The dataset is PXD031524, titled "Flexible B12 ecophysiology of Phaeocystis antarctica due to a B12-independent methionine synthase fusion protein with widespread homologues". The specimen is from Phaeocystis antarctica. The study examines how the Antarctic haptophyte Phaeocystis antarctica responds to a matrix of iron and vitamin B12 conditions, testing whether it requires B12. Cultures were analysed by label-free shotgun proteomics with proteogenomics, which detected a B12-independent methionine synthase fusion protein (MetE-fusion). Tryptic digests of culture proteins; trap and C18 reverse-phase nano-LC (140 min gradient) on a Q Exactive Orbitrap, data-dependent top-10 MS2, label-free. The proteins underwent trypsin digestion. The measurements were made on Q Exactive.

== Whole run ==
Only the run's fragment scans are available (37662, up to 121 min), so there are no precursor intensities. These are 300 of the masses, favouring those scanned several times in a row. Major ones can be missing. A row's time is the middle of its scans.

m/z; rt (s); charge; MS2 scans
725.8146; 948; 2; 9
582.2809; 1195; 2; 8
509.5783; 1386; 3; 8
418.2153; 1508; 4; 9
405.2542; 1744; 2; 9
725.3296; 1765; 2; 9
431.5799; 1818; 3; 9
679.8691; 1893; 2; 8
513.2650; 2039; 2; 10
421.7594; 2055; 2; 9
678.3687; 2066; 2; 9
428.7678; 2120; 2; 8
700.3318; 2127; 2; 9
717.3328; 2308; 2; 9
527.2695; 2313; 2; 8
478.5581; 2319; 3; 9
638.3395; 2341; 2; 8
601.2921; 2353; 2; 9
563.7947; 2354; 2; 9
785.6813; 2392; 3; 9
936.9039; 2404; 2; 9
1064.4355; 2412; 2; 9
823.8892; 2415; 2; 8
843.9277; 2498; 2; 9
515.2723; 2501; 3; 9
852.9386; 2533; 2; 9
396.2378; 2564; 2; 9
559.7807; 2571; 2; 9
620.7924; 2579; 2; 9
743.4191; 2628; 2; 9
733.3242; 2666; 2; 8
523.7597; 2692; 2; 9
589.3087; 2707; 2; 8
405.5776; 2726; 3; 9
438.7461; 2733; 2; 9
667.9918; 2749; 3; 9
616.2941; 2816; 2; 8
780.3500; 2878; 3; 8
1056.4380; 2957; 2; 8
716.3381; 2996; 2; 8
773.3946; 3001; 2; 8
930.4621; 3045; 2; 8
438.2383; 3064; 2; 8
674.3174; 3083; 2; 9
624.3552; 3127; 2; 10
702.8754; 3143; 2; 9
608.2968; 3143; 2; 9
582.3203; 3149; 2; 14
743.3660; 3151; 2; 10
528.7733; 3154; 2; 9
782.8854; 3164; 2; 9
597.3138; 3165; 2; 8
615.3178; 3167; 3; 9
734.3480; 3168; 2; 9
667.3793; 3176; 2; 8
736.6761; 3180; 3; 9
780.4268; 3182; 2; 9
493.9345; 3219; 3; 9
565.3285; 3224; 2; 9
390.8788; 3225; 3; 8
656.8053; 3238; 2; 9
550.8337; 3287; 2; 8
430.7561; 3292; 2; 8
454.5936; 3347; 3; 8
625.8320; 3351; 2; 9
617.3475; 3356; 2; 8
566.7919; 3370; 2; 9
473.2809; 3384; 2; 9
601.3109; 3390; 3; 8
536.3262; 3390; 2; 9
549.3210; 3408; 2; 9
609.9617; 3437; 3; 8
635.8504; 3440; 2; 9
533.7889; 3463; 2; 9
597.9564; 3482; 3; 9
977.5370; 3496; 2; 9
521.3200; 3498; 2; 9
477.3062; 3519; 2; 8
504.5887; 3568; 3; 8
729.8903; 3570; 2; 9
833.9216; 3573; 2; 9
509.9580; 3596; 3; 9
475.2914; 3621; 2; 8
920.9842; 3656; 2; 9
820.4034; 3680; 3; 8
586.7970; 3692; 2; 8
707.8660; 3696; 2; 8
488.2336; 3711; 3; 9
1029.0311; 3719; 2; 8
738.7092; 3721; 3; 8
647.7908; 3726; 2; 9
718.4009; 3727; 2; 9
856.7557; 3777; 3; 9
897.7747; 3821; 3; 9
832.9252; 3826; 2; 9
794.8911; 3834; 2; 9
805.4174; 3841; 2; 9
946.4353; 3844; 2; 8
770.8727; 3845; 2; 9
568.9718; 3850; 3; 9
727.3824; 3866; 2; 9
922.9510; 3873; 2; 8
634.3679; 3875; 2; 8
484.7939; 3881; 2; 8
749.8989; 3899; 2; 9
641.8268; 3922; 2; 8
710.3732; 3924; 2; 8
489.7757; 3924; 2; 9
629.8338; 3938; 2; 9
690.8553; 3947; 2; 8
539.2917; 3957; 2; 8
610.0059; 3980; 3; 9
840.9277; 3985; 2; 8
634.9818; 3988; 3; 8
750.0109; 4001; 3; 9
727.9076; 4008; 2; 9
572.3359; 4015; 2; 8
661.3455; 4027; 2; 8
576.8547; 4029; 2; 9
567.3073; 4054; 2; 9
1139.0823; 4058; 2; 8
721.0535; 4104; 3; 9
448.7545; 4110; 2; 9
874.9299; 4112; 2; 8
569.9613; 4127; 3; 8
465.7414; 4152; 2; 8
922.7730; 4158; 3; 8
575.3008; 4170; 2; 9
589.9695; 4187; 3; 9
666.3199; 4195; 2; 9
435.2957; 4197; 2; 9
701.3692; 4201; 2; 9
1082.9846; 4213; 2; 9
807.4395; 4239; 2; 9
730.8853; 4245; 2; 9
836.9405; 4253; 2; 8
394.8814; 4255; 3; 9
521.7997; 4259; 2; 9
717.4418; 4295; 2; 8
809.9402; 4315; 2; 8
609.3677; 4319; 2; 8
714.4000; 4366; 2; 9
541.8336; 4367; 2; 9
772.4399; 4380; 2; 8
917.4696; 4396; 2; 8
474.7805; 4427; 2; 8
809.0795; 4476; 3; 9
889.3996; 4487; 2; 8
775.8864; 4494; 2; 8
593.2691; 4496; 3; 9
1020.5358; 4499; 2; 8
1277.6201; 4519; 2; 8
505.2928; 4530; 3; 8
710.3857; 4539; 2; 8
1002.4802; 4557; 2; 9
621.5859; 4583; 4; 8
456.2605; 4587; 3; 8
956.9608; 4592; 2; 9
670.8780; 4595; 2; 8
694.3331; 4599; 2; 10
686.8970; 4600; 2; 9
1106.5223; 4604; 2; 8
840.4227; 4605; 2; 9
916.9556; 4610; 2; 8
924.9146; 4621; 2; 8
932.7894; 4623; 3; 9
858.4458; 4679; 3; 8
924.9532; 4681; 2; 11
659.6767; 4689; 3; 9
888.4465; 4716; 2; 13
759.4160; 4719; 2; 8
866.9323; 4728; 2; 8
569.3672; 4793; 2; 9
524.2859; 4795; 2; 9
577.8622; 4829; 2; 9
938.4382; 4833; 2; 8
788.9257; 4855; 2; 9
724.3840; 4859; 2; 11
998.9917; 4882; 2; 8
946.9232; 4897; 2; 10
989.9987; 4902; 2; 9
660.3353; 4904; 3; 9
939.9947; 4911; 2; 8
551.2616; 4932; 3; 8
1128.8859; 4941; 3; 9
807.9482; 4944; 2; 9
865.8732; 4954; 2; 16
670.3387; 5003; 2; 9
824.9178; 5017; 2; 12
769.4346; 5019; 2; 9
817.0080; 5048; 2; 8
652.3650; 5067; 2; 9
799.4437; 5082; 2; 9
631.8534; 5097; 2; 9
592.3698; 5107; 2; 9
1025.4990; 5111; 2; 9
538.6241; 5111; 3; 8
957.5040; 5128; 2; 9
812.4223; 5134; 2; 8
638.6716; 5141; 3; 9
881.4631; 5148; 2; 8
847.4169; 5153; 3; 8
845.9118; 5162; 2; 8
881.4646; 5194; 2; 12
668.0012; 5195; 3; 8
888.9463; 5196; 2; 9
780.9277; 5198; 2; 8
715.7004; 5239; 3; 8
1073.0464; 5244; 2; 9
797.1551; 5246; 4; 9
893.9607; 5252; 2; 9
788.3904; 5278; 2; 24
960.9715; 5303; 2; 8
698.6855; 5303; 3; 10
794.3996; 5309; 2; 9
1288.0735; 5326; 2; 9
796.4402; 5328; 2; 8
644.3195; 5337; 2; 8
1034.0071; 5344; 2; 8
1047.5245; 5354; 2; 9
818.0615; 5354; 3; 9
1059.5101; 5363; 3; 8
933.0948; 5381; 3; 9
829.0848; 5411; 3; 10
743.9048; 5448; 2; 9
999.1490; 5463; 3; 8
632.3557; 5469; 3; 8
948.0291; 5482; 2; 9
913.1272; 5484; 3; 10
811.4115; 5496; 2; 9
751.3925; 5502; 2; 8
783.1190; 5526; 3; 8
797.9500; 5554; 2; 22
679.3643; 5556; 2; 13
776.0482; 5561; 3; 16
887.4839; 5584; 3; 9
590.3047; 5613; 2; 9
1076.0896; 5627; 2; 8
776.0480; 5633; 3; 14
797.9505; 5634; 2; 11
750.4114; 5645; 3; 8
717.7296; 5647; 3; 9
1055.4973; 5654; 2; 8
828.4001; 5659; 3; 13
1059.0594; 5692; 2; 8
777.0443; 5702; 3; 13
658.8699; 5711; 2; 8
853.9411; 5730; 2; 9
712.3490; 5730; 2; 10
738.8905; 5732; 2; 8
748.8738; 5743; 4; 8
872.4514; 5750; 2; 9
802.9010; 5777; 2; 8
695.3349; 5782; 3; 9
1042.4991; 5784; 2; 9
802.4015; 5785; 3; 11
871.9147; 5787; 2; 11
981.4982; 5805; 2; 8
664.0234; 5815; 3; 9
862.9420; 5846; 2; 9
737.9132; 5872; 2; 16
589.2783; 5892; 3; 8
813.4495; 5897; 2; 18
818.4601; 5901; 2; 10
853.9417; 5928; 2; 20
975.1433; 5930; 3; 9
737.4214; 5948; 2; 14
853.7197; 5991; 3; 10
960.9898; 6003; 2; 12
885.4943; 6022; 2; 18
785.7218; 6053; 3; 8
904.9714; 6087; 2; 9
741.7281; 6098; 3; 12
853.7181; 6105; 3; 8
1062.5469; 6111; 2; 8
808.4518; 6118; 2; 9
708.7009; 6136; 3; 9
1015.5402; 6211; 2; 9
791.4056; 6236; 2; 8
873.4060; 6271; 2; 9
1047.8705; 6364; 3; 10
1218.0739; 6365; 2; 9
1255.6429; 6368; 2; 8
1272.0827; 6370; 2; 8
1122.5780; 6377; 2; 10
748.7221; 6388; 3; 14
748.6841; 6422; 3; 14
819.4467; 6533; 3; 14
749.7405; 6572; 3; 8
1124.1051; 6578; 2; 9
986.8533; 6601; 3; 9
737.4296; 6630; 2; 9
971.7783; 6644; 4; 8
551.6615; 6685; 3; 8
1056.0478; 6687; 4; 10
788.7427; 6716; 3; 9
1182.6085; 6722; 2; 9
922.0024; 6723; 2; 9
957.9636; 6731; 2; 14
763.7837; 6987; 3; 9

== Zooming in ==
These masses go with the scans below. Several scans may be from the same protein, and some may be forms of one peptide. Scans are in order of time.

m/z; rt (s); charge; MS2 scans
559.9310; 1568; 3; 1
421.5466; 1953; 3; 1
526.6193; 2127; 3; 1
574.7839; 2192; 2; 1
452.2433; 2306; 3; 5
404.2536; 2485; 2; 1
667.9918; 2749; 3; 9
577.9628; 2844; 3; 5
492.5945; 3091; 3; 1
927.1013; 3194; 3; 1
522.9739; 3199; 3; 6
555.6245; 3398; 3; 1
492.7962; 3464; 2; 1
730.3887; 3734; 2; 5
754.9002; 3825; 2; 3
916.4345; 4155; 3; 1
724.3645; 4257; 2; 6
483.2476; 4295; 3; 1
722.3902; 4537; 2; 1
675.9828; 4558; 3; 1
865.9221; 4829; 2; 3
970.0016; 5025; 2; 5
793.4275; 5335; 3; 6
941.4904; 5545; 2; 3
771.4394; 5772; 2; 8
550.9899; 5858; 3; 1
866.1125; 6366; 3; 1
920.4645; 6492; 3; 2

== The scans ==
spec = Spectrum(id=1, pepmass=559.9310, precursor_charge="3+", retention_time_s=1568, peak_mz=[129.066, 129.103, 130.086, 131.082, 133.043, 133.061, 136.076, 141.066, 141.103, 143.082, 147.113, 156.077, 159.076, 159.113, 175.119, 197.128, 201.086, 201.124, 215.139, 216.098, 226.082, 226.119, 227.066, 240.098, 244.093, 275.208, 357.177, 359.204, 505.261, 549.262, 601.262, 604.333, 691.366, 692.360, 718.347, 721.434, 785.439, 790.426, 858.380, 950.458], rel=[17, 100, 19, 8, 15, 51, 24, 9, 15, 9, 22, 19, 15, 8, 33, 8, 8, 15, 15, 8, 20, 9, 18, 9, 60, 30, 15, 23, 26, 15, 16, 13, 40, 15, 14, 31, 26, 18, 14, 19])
Possible peptides:
- DQLNEQC(+57.02)VSVDDKK, probability 99%
Explained peaks: 129.103 is y1-H2O | 130.086 is y1-NH3 | 133.043 is Imm-C(cam) | 147.113 is y1 | 216.098 is a2 | 226.082 is b2-H2O | 227.066 is b2-NH3 | 244.093 is b2 | 275.208 is y2 | 357.177 is b3 | 505.261 is y4 | 604.333 is y5 | 691.366 is y6 | 790.426 is y7 | 950.458 is y8

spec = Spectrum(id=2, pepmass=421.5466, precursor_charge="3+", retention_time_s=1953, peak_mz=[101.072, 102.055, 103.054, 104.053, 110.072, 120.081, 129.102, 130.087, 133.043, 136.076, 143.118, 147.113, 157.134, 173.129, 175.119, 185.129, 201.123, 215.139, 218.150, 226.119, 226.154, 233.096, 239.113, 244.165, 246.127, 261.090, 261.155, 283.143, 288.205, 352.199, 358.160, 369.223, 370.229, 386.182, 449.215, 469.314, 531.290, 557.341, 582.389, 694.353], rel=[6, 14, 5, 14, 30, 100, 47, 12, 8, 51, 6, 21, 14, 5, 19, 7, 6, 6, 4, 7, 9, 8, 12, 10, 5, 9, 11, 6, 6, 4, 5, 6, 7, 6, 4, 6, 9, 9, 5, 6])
Possible peptides:
- FTHLTEC(+57.02)LNK, probability 55%
Explained peaks: 102.055 is Imm-E | 110.072 is Imm-H | 120.081 is Imm-F | 129.102 is y1-H2O | 130.087 is y1-NH3 | 133.043 is Imm-C(cam) | 147.113 is y1 | 261.155 is y2 | 352.199 is THL internal | 386.182 is b3

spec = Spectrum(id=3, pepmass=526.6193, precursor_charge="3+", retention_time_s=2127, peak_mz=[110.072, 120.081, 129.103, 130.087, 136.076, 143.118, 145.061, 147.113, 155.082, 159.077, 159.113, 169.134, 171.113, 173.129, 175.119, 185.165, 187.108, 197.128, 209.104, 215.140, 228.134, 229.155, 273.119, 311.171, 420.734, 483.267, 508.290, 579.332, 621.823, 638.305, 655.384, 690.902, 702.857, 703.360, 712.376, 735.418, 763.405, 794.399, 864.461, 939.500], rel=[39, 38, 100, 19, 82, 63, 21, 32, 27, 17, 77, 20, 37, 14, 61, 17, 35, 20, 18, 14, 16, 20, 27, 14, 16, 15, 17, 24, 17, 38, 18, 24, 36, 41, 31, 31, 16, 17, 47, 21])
Possible peptides:
- SGQIGPVNISAAHAQK, probability 90%
Explained peaks: 110.072 is Imm-H | 129.103 is y1-H2O | 130.087 is y1-NH3 | 145.061 is b2 | 147.113 is y1 | 273.119 is b3 | 483.267 is y4 | 712.376 is y7 | 939.500 is y9

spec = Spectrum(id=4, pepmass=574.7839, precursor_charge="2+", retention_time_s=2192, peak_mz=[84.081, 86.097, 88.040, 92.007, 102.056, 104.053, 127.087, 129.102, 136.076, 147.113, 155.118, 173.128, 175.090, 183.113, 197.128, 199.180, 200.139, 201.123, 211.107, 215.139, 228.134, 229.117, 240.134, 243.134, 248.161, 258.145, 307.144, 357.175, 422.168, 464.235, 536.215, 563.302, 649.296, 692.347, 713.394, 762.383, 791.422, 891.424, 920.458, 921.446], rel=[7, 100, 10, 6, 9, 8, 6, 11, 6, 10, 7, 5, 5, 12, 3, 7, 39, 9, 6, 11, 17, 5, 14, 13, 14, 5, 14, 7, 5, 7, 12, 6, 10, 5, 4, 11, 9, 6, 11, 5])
Possible peptides:
- GSIEIINDC(+57.02)K, probability 99%
Explained peaks: 84.081 is Imm-K-NH3 | 86.097 is Imm-L/I | 88.040 is Imm-D | 102.056 is Imm-E | 129.102 is y1-H2O | 147.113 is y1 | 173.128 is SI-CO internal | 183.113 is SI-H2O internal | 200.139 is IN-CO internal | 201.123 is SI internal | 215.139 is IE-CO internal | 228.134 is IN internal | 240.134 is b3-H2O | 243.134 is IE internal | 258.145 is b3 | 307.144 is y2 | 422.168 is y3 | 536.215 is y4 | 649.296 is y5 | 762.383 is y6 | 891.424 is y7

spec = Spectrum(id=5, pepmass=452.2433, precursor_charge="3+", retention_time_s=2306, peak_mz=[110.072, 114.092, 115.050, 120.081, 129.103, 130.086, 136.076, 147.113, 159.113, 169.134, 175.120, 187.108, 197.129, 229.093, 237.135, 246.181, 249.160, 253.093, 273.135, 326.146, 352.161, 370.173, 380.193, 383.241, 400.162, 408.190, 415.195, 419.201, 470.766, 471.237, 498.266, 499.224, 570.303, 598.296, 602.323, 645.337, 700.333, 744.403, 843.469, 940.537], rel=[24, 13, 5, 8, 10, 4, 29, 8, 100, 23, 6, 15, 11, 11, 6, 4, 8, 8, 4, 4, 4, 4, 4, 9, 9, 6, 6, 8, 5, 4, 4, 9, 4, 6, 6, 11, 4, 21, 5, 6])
Possible peptides:
- SVGGNPVVFDHVK, probability 99%
Explained peaks: 110.072 is Imm-H | 115.050 is GG internal | 120.081 is Imm-F | 129.103 is y1-H2O | 130.086 is y1-NH3 | 147.113 is y1 | 159.113 is a2 | 169.134 is PV-CO internal | 187.108 is b2 | 197.129 is PV internal | 229.093 is GGN internal | 237.135 is HV internal | 246.181 is y2 | 253.093 is DH internal | 326.146 is GGNP internal | 352.161 is DHV internal | 383.241 is y3 | 400.162 is FDH internal | 415.195 is b5 | 470.766 is y8++ | 498.266 is y4 | 645.337 is y5 | 744.403 is y6 | 843.469 is y7

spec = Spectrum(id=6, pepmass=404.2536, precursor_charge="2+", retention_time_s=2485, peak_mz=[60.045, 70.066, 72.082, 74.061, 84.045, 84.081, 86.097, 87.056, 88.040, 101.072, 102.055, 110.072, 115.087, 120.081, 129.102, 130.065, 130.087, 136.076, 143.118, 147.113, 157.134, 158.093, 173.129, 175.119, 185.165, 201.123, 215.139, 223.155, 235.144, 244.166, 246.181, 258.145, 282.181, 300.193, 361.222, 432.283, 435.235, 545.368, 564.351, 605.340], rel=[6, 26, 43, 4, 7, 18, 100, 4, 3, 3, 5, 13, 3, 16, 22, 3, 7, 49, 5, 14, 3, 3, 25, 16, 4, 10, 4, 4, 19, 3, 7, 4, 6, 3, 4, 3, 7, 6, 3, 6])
Possible peptides:
- YVLSVVK, probability 98%
Explained peaks: 60.045 is Imm-S | 72.082 is Imm-V | 84.081 is Imm-K-NH3 | 86.097 is Imm-L/I | 129.102 is y1-H2O | 130.087 is y1-NH3 | 136.076 is Imm-Y | 147.113 is y1 | 173.129 is LS-CO internal | 201.123 is LS internal | 235.144 is a2 | 246.181 is y2 | 282.181 is VLS-H2O internal | 300.193 is VLS internal | 432.283 is y4 | 545.368 is y5

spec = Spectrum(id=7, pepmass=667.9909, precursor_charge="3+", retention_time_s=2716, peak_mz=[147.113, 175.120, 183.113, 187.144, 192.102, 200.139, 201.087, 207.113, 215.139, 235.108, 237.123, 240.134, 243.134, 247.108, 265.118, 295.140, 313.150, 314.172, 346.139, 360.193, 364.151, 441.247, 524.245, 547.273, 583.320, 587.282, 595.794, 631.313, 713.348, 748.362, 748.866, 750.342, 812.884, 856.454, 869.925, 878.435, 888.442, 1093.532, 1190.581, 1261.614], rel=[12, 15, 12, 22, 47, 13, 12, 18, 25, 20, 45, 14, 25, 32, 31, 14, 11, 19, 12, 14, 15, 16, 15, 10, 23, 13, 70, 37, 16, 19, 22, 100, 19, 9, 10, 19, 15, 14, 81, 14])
Possible peptides:
- ELVHDFYNSRYASC(+57.02)LK, probability 90%
Explained peaks: 147.113 is y1 | 215.139 is a2 | 240.134 is b4++ | 243.134 is b2 | 587.282 is y14+++ | 631.313 is b10++ | 748.362 is b12++ | 748.866 is b12++ 13C | 1261.614 is b10

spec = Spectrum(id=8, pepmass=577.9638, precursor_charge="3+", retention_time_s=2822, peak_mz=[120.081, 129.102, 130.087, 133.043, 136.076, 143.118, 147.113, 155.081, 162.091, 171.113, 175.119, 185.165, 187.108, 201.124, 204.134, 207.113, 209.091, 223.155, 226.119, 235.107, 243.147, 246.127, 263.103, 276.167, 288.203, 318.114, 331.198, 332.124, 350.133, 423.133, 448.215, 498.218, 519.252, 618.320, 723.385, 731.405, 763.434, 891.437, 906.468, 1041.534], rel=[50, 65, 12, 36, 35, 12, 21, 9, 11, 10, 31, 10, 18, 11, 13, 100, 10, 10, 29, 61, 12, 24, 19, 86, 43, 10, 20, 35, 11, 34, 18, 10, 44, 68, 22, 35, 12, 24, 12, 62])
Possible peptides:
- SFDVNKPGQEVQDLR, probability 90%
Explained peaks: 120.081 is Imm-F | 175.119 is y1 | 207.113 is a2 | 235.107 is b2 | 288.203 is y2 | 332.124 is b3-H2O | 350.133 is b3 | 1041.534 is y9
Probable second peptide in the scan: DFC(+57.02)IVAGDTR, charge 2, m/z 577.27; its peaks: 263.103 is b2 | 276.167 is y2 | 423.133 is b3 | 448.215 is y4 | 519.252 is y5 | 618.320 is y6 | 731.405 is y7 | 891.437 is y8

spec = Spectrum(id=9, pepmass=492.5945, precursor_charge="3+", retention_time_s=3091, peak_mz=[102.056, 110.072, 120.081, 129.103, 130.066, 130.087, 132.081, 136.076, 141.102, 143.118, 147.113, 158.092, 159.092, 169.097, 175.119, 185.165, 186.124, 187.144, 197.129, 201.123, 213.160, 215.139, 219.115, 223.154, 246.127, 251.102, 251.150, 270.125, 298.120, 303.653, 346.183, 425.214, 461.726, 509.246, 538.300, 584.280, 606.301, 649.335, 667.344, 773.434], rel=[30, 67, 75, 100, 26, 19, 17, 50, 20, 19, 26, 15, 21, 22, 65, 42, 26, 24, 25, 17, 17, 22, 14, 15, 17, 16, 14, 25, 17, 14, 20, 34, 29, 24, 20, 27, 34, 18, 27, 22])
Possible peptides:
- M(+15.99)VIEAVPAVEM(+15.99)VR, probability 50%
Explained peaks: 102.056 is Imm-E | 158.092 is y1-NH3 | 175.119 is y1 | 219.115 is a2 | 649.335 is y5

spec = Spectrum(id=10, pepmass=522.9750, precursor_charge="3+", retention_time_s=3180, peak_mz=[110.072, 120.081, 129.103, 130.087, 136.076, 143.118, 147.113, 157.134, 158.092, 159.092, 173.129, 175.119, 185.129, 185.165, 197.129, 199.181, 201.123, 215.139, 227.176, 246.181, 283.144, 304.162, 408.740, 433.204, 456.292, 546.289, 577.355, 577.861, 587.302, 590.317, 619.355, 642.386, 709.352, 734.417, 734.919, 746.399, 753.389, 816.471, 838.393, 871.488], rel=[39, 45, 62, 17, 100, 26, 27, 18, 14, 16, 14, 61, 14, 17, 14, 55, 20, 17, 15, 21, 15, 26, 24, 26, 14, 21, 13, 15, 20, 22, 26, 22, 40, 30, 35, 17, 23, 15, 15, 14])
Possible peptides:
- VGQEIEIRPGIISR, probability 90%
Explained peaks: 129.103 is a2 | 158.092 is y1-NH3 | 175.119 is y1 | 456.292 is y8++ | 577.355 is y10++ | 577.861 is y10++ 13C | 642.386 is y6 | 734.417 is y13++ | 734.919 is y13++ 13C

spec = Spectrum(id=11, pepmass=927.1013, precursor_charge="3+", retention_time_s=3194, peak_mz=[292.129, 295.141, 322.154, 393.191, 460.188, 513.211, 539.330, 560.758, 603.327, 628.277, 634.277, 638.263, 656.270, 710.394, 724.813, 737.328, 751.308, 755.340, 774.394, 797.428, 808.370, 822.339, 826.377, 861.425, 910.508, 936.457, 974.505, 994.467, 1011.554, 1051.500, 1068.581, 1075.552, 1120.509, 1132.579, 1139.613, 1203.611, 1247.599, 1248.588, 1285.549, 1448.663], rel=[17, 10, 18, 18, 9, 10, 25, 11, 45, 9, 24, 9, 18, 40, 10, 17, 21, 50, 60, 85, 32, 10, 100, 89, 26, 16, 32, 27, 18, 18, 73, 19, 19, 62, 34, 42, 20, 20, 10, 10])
Possible peptides:
- EIMEHVAPAGSM(+31.99)YQAGTLSGNPLAM(+15.99)R, probability 20%
- EIM(+31.99)EHVAPAGSMYQAGTLSGNPLAM(+15.99)R, probability 15%
Explained peaks, assuming the first: 322.154 is y2 | 393.191 is y3 | 539.330 is y5-CH4SO | 603.327 is y5 | 634.277 is b12-H2O++ | 710.394 is y7-CH4SO | 724.813 is b13++ | 774.394 is y7 | 797.428 is y8-CH4SO | 861.425 is y8 | 910.508 is y9-CH4SO | 974.505 is y9 | 1011.554 is y10-CH4SO | 1068.581 is y11-CH4SO | 1075.552 is y10 | 1132.579 is y11 | 1139.613 is y12-CH4SO | 1203.611 is y12 | 1285.549 is b12

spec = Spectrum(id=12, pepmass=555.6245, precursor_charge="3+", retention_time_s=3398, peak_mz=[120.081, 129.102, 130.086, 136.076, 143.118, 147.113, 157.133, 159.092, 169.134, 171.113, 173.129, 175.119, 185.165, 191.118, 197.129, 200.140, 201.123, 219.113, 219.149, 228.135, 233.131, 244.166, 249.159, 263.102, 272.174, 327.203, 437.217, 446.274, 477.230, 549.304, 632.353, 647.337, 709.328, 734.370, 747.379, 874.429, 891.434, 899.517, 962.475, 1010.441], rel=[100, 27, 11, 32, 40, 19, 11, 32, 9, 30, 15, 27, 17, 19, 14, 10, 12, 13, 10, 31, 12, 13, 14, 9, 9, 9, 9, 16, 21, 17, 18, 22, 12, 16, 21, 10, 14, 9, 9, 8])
Possible peptides:
- AVVQVFEGTSGIDNTK, probability 90%
Explained peaks: 120.081 is Imm-F | 129.102 is y1-H2O | 130.086 is y1-NH3 | 143.118 is a2 | 147.113 is y1 | 171.113 is b2 | 327.203 is VVQ internal | 477.230 is y4 | 647.337 is y6 | 734.370 is y7 | 874.429 is y9-H2O

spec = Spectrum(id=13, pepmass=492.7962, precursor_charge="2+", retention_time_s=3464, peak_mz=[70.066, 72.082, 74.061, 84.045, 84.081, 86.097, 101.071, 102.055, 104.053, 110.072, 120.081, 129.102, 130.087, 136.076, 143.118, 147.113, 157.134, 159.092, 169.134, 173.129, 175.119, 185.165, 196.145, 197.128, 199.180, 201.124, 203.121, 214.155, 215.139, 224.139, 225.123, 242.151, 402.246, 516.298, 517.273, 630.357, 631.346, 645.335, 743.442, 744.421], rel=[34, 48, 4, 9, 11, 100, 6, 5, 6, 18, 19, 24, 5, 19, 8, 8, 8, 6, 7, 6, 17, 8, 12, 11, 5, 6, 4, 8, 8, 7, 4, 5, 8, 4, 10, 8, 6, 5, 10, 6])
Possible peptides:
- QLLLDINR, probability 99%
Explained peaks: 84.045 is Imm-Q-NH3 | 86.097 is Imm-L/I | 101.071 is a1 | 175.119 is y1 | 214.155 is a2 | 224.139 is b2-H2O | 225.123 is b2-NH3 | 242.151 is b2 | 402.246 is y3 | 517.273 is y4 | 630.357 is y5 | 743.442 is y6

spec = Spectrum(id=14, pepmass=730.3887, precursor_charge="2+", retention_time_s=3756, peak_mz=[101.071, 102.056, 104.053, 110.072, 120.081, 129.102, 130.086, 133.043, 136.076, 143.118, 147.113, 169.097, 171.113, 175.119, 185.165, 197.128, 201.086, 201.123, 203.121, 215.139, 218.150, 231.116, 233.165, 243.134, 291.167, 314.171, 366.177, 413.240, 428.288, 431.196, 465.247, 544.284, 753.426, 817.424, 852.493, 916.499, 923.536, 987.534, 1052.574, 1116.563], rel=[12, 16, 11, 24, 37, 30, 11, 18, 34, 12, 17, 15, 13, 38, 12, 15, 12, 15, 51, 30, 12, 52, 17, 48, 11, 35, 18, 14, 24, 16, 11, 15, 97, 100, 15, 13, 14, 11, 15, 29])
Possible peptides:
- MVIEAVPAVEM(+15.99)VR, probability 99%
Explained peaks: 102.056 is Imm-E | 104.053 is Imm-M | 175.119 is y1 | 203.121 is a2 | 231.116 is b2 | 314.171 is IEA internal | 413.240 is VIEA internal | 544.284 is b5 | 753.426 is y7-CH4SO | 817.424 is y7 | 852.493 is y8-CH4SO | 916.499 is y8 | 923.536 is y9-CH4SO | 987.534 is y9 | 1052.574 is y10-CH4SO | 1116.563 is y10

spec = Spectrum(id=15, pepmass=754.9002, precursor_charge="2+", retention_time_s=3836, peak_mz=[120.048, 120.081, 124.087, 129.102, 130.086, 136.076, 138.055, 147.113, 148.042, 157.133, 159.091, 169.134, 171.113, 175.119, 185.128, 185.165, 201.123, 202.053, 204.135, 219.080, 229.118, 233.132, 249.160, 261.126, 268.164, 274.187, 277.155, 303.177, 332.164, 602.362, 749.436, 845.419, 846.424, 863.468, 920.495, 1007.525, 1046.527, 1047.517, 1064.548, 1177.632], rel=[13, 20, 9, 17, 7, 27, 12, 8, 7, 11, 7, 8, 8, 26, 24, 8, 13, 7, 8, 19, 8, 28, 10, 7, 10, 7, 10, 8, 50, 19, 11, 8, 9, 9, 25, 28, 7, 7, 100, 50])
Possible peptides:
- IAM(+15.99)IGSGNFGSALVR, probability 99%
Explained peaks: 120.081 is Imm-F | 157.133 is a2 | 171.113 is IG internal | 175.119 is y1 | 185.128 is b2 | 219.080 is AM(+15.99) internal | 233.132 is M(+15.99)I-CO internal | 261.126 is M(+15.99)I internal | 268.164 is b3-CH4SO | 274.187 is y2 | 332.164 is b3 | 602.362 is y6 | 749.436 is y7 | 863.468 is y8 | 920.495 is y9 | 1007.525 is y10 | 1046.527 is y11-H2O | 1047.517 is y11-NH3 | 1064.548 is y11 | 1177.632 is y12

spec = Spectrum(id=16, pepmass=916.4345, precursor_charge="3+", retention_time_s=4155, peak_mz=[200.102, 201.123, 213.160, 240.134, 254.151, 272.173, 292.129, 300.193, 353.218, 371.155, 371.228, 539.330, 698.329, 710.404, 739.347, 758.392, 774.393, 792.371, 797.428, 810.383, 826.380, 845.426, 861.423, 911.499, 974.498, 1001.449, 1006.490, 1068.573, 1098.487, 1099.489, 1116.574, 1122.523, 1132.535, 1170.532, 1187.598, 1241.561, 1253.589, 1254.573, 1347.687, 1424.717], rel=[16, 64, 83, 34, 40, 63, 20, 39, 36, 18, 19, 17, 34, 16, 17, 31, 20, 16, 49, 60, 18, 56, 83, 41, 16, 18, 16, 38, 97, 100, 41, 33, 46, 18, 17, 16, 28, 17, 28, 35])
Possible peptides:
- EIMEHVAPAGSM(+15.99)YQAGTLSGNPLAMR, probability 55%
- EIMEHVAPAGSMYQAGTLSGNPLAM(+15.99)R, probability 30%
Explained peaks, assuming the first: 739.347 is b6 | 758.392 is y7 | 792.371 is b7-H2O | 810.383 is b7 | 845.426 is y8 | 1116.574 is y11 | 1122.523 is b11 | 1187.598 is y12

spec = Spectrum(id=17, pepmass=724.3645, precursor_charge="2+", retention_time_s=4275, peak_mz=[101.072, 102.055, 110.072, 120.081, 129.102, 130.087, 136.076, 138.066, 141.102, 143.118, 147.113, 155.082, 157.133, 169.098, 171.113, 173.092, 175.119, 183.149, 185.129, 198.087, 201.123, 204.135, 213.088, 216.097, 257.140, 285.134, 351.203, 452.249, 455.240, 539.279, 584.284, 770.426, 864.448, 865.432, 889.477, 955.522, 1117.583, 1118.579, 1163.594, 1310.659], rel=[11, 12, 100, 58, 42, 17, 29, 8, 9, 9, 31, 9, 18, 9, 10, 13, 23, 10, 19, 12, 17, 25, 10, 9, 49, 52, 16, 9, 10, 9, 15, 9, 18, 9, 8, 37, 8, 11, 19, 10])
Possible peptides:
- HFGIEPDLSTFGK, probability 99%
Explained peaks: 102.055 is Imm-E | 110.072 is Imm-H | 120.081 is Imm-F | 129.102 is y1-H2O | 130.087 is y1-NH3 | 143.118 is GI-CO internal | 147.113 is y1 | 171.113 is GI internal | 201.123 is LS internal | 204.135 is y2 | 213.088 is PD internal | 257.140 is a2 | 285.134 is b2 | 351.203 is y3 | 452.249 is y4 | 455.240 is b4 | 539.279 is y5 | 584.284 is b5 | 864.448 is y8 | 1163.594 is y11 | 1310.659 is y12

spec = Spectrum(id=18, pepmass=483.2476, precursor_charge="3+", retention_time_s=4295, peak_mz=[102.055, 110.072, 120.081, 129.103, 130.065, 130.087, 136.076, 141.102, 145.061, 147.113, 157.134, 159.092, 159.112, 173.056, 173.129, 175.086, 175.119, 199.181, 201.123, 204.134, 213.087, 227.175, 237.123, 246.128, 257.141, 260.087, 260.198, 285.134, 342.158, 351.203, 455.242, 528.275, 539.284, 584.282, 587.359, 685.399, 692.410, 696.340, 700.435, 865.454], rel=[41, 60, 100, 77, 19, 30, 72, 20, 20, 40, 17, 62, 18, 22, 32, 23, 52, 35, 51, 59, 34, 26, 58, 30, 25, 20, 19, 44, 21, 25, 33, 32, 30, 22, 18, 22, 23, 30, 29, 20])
The same neutral mass as scan 17, at another charge and at about the same time. The peaks in common include scan 17's b2, b4, b5, y1, y2, y3 and y5.
Possible peptides:
- HFGIEPDLSTFGK, probability 99%
Explained peaks: 102.055 is Imm-E | 110.072 is Imm-H | 120.081 is Imm-F | 129.103 is y1-H2O | 130.087 is y1-NH3 | 147.113 is y1 | 204.134 is y2 | 257.141 is a2 | 285.134 is b2 | 342.158 is b3 | 351.203 is y3 | 455.242 is b4 | 539.284 is y5 | 584.282 is b5

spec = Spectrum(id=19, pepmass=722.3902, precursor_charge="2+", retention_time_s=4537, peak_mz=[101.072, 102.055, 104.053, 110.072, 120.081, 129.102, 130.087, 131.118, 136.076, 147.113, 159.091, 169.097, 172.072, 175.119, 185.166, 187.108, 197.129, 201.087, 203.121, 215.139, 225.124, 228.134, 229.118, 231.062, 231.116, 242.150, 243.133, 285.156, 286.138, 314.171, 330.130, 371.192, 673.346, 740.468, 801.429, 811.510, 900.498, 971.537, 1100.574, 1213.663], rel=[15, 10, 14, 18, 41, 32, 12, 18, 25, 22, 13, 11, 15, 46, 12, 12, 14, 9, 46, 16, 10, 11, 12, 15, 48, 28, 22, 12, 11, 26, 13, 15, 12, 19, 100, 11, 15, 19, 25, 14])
Relative to scan 14, this peptide measures about 16.00 Da lighter. The peaks in common include that scan's b2 and y1. Moved by the same mass: scan 14's y7 to 801.429, y8 to 900.498, y9 to 971.537, y10 to 1100.574.
Possible peptides:
- MVIEAVPAVEMVR, probability 99%
Explained peaks: 102.055 is Imm-E | 104.053 is Imm-M | 175.119 is y1 | 203.121 is a2 | 231.116 is b2 | 314.171 is IEA internal | 801.429 is y7 | 900.498 is y8 | 971.537 is y9 | 1100.574 is y10 | 1213.663 is y11

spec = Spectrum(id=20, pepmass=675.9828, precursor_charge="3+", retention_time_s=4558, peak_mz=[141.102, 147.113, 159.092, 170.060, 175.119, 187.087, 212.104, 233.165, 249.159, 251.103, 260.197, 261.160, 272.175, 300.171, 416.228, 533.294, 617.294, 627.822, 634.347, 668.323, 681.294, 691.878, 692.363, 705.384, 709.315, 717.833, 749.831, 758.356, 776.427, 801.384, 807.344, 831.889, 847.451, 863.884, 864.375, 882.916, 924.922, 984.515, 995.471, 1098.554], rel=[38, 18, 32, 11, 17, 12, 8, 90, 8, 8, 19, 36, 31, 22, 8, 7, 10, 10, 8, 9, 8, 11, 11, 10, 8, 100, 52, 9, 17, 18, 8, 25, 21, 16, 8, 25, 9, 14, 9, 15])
Possible peptides:
- IWLDPNEVNEISM(+15.99)ANSR with a sodium ion in place of a proton (+21.982 Da) (unlocalised), probability 40%
Explained peaks: 159.092 is Imm-W | 175.119 is y1 | 272.175 is a2 | 300.171 is b2 | 681.294 is y6 | 717.833 is y13-CH4SO++ | 749.831 is y13++ | 807.344 is y14++ | 831.889 is y15-CH4SO++ | 863.884 is y15++

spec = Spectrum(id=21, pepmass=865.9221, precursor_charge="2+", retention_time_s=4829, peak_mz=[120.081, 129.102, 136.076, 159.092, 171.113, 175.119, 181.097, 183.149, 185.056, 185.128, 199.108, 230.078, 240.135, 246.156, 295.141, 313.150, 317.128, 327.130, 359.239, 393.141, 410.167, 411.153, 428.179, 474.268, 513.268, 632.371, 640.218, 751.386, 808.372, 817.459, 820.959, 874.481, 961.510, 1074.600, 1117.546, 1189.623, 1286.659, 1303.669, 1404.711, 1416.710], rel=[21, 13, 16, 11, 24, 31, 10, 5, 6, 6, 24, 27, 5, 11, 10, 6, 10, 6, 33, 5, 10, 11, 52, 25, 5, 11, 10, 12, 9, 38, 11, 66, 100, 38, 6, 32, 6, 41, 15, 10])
Possible peptides: unassigned

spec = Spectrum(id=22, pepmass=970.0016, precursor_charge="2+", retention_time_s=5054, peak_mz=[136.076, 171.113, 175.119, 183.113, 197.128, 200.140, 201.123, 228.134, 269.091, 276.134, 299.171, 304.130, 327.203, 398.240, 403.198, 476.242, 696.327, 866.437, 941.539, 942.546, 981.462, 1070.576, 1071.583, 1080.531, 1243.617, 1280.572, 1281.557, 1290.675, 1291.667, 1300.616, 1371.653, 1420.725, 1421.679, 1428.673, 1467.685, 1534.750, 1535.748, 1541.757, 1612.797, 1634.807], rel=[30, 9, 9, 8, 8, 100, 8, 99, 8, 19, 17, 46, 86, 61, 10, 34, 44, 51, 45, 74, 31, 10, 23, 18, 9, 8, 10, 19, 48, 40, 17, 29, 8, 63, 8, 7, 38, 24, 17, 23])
Possible peptides:
- NIVAIGAGYVDGLGYGGNTK, probability 99%
Explained peaks: 136.076 is Imm-Y | 171.113 is VA internal | 200.140 is a2 | 228.134 is b2 | 299.171 is IGAG internal | 327.203 is b3 | 398.240 is b4 | 476.242 is y5 | 696.327 is y7 | 866.437 is y9 | 981.462 is y10 | 1080.531 is y11 | 1300.616 is y13 | 1371.653 is y14 | 1428.673 is y15 | 1541.757 is y16 | 1612.797 is y17

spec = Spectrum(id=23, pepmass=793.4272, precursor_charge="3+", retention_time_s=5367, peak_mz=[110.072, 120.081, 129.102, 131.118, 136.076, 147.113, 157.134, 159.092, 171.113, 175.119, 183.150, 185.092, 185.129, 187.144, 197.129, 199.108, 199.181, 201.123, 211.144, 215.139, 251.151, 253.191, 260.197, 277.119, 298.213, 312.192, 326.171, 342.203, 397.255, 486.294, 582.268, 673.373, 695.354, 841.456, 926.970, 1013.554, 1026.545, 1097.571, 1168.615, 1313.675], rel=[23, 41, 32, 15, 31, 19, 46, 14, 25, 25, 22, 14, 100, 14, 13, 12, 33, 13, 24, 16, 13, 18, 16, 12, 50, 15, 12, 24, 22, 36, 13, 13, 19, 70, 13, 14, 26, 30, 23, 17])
Possible peptides: no peptide assigned

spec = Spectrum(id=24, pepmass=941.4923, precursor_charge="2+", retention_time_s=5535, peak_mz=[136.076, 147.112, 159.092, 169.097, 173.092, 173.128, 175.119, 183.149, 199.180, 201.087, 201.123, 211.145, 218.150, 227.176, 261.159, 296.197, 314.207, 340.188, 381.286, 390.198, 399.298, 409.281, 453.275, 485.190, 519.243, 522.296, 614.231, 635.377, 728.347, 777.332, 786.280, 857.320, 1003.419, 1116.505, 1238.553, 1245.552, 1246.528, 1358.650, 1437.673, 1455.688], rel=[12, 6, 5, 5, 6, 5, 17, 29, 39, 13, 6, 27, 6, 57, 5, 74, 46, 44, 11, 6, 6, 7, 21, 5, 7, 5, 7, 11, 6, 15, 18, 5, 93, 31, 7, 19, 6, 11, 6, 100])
Possible peptides:
- LLSLPLELPEEEEGDAK, probability 99%
Explained peaks: 147.112 is y1 | 183.149 is LP-CO internal | 199.180 is a2 | 201.123 is y2-NH3 | 211.145 is LP internal | 218.150 is y2 | 227.176 is b2 | 296.197 is b3-H2O | 314.207 is b3 | 340.188 is PLE internal | 390.198 is y4 | 409.281 is b4-H2O | 453.275 is LPLE internal | 485.190 is PEEE internal | 519.243 is y5 | 614.231 is PEEEE internal | 728.347 is y13++ | 777.332 is y7 | 1003.419 is y9 | 1116.505 is y10 | 1245.552 is y11 | 1358.650 is y12 | 1437.673 is y13-H2O | 1455.688 is y13

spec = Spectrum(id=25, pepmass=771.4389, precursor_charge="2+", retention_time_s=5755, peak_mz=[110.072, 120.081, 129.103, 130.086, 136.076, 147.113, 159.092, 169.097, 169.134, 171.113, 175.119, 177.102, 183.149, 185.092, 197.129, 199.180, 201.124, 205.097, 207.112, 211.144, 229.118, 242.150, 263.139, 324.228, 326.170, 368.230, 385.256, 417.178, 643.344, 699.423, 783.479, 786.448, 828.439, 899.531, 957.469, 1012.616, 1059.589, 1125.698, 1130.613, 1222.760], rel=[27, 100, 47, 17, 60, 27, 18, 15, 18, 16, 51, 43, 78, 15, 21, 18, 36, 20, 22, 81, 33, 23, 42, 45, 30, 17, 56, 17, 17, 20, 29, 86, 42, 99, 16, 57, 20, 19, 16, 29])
Possible peptides:
- GFDPLLLSNTVPLR, probability 99%
Explained peaks: 120.081 is Imm-F | 169.134 is VP-CO internal | 175.119 is y1 | 177.102 is a2 | 183.149 is PL-CO internal | 197.129 is VP internal | 201.124 is LS internal | 205.097 is b2 | 211.144 is PL internal | 324.228 is PLL internal | 326.170 is DPL internal | 368.230 is y3-NH3 | 385.256 is y3 | 417.178 is b4 | 643.344 is b6 | 699.423 is y6 | 786.448 is y7 | 899.531 is y8 | 1012.616 is y9 | 1125.698 is y10 | 1222.760 is y11

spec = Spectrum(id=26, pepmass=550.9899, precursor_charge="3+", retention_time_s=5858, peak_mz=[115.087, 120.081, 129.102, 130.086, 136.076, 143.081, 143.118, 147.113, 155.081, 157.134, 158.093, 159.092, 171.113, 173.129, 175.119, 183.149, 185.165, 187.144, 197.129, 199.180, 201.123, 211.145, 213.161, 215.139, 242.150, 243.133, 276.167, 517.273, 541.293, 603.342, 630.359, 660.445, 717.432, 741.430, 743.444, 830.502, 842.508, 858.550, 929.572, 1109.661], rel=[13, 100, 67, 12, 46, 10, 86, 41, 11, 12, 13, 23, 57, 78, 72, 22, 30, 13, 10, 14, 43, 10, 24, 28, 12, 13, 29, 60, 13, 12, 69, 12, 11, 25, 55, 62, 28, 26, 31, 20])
Possible peptides:
- TVAGVNGPLVILENVR, probability 90%
Explained peaks: 158.093 is y1-NH3 | 173.129 is a2 | 175.119 is y1 | 201.123 is b2 | 517.273 is y4 | 630.359 is y5 | 743.444 is y6 | 842.508 is y7 | 1109.661 is y10

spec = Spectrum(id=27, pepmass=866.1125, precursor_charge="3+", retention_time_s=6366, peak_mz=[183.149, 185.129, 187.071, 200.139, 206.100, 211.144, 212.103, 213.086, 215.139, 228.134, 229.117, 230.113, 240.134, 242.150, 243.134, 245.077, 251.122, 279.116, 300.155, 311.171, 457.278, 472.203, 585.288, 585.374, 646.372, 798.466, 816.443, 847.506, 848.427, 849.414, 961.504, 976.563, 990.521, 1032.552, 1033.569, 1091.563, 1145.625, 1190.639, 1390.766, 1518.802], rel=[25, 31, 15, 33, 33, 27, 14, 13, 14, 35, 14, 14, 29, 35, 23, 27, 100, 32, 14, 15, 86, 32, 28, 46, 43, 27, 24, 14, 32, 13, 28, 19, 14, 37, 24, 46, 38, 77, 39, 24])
Possible peptides:
- MFTNGDLGELQTVVDEYVKPAAAK, probability 90%
Explained peaks: 187.071 is GE internal | 200.139 is y2-H2O | 212.103 is QT-H2O internal | 215.139 is EL-CO internal | 229.117 is DL internal | 230.113 is QT internal | 240.134 is PAA internal | 242.150 is LQ internal | 243.134 is EL internal | 245.077 is DE internal | 251.122 is a2 | 279.116 is b2 | 300.155 is LGE internal | 311.171 is PAAA internal | 457.278 is y5 | 585.374 is y6 | 816.443 is y15++ | 847.506 is y8 | 976.563 is y9 | 1091.563 is y10 | 1190.639 is y11 | 1390.766 is y13 | 1518.802 is y14

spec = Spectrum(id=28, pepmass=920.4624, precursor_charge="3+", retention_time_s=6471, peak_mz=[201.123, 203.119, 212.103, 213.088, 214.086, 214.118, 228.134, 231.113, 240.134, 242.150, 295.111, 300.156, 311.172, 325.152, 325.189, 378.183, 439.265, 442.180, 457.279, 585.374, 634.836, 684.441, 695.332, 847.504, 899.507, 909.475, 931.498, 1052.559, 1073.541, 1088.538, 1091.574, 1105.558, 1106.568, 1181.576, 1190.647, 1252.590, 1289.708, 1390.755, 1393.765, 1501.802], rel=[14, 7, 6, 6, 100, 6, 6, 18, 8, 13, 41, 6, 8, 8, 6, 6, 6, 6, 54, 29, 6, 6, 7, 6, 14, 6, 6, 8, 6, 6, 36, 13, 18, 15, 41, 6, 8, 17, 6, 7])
Relative to scan 27, this peptide measures about 163.05 Da heavier. Recurring here: that scan's y5, y6, y8, y10, y11 and y13.
Possible peptides:
- FM(+15.99)FTNGDLGELQTVVDEYVKPAAAK, probability 90%
Explained peaks: 201.123 is y2-NH3 | 214.118 is AAA internal | 231.113 is b2-CH4SO | 240.134 is PAA internal | 242.150 is LQ internal | 295.111 is b2 | 300.156 is LGE internal | 311.172 is PAAA internal | 378.183 is b3-CH4SO | 442.180 is b3 | 457.279 is y5 | 585.374 is y6 | 684.441 is y7 | 847.504 is y8 | 1091.574 is y10 | 1190.647 is y11 | 1289.708 is y12 | 1390.755 is y13 | 1501.802 is y14-NH3

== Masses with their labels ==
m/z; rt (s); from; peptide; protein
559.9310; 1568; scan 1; DQLNEQC(+57.02)VSVDDKK; Cysteinyl-tRNA ligase anticodon binding domain-containing protein (A0A7S0HRE2)
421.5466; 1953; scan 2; FTHLTEC(+57.02)LNK (uncertain); 60S acidic ribosomal protein P0 (A0A7S0E6J0), if the peptide is right
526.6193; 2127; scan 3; SGQIGPVNISAAHAQK; Cysteinyl-tRNA ligase anticodon binding domain-containing protein (A0A7S0HRE2)
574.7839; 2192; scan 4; GSIEIINDC(+57.02)K; 60S acidic ribosomal protein P0 (A0A7S0E6J0)
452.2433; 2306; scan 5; SVGGNPVVFDHVK; glutamate-1-semialdehyde 2,1-aminomutase (A0A7S0F5C6)
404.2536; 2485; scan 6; YVLSVVK; Uncharacterized protein (A0A7S0HQF5)
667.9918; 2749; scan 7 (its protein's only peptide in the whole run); ELVHDFYNSRYASC(+57.02)LK; PCI domain-containing protein (A0A7S0HHU9) (rests on one peptide)
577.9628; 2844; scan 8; SFDVNKPGQEVQDLR; protein-synthesizing GTPase (A0A7S0EZC6)
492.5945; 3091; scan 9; M(+15.99)VIEAVPAVEM(+15.99)VR (only a guess); glutamate-1-semialdehyde 2,1-aminomutase (A0A7S0F5C6), if the peptide is right
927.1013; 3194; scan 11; EIMEHVAPAGSM(+31.99)YQAGTLSGNPLAM(+15.99)R (only a guess); glutamate-1-semialdehyde 2,1-aminomutase (A0A7S0F5C6), if the peptide is right
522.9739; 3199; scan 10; VGQEIEIRPGIISR; protein-synthesizing GTPase (A0A7S0EZC6)
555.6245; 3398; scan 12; AVVQVFEGTSGIDNTK; ATPase F1/V1/A1 complex alpha/beta subunit N-terminal domain-containing protein (A0A7S0HCX8)
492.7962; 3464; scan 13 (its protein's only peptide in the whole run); QLLLDINR; 3-deoxy-7-phosphoheptulonate synthase (A0A7S0E8X8) (rests on one peptide)
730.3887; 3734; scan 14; MVIEAVPAVEM(+15.99)VR; glutamate-1-semialdehyde 2,1-aminomutase (A0A7S0F5C6)
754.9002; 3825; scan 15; IAM(+15.99)IGSGNFGSALVR; Glycerol-3-phosphate dehydrogenase [NAD(+)] (A0A7S0I2A4)
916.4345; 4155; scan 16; EIMEHVAPAGSM(+15.99)YQAGTLSGNPLAMR (site uncertain); glutamate-1-semialdehyde 2,1-aminomutase (A0A7S0F5C6)
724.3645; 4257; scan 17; HFGIEPDLSTFGK; glutamate-1-semialdehyde 2,1-aminomutase (A0A7S0F5C6)
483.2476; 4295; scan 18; HFGIEPDLSTFGK; glutamate-1-semialdehyde 2,1-aminomutase (A0A7S0F5C6)
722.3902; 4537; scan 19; MVIEAVPAVEMVR; glutamate-1-semialdehyde 2,1-aminomutase (A0A7S0F5C6)
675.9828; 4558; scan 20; IWLDPNEVNEISM(+15.99)ANSR and a sodium ion in place of a proton (+21.982 Da), position not fixed by the fragments (only a guess); Ribosomal protein L19 (A0A7S0HT99), if the peptide is right
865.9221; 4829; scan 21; unknown; -
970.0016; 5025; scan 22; NIVAIGAGYVDGLGYGGNTK; Glycerol-3-phosphate dehydrogenase [NAD(+)] (A0A7S0I2A4)
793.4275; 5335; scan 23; unknown; -
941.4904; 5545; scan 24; LLSLPLELPEEEEGDAK; Uncharacterized protein (A0A7S0HQF5)
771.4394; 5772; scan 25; GFDPLLLSNTVPLR; Uncharacterized protein (A0A7S0EXK0)
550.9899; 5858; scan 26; TVAGVNGPLVILENVR; ATPase F1/V1/A1 complex alpha/beta subunit N-terminal domain-containing protein (A0A7S0HCX8)
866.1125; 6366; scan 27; MFTNGDLGELQTVVDEYVKPAAAK; 60S acidic ribosomal protein P0 (A0A7S0E6J0)
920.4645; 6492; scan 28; FM(+15.99)FTNGDLGELQTVVDEYVKPAAAK; 60S acidic ribosomal protein P0 (A0A7S0E6J0)

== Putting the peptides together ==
- Scans 1 and 3: 2 peptides of Cysteinyl-tRNA ligase anticodon binding domain-containing protein (PANT1444_LOCUS14450, A0A7S0HRE2). These scans cover residues 170-185 and 283-296 of its 415 residues.
- Scans 4, 27 and 28: 3 peptides of 60S acidic ribosomal protein P0 (PANT1444_LOCUS3952, A0A7S0E6J0). These scans cover residues 87-111 and 149-158 of its 298 residues. Scan 2 may belong here too.
- Scans 5, 14, 16, 17, 18 and 19: 4 peptides of glutamate-1-semialdehyde 2,1-aminomutase (PANT1444_LOCUS16460, A0A7S0F5C6). These scans cover residues 75-87, 145-157, 300-312 and 328-353 of its 472 residues. Scans 9 and 11 may belong here too.
- Scans 6 and 24: 2 peptides of Uncharacterized protein (PANT1444_LOCUS11001, A0A7S0HQF5). These scans cover residues 109-125 and 271-277 of its 611 residues.
- Scans 8 and 10: 2 peptides of protein-synthesizing GTPase (PANT1444_LOCUS15271, A0A7S0EZC6). These scans cover residues 283-297 and 312-325 of its 492 residues.
- Scans 12 and 26: 2 peptides of ATPase F1/V1/A1 complex alpha/beta subunit N-terminal domain-containing protein (PANT1444_LOCUS3518, A0A7S0HCX8). These scans cover residues 31-46 and 76-91 of its 120 residues.
- Scans 15 and 22: 2 peptides of Glycerol-3-phosphate dehydrogenase [NAD(+)] (PANT1444_LOCUS19592, A0A7S0I2A4). These scans cover residues 24-38 and 223-242 of its 343 residues.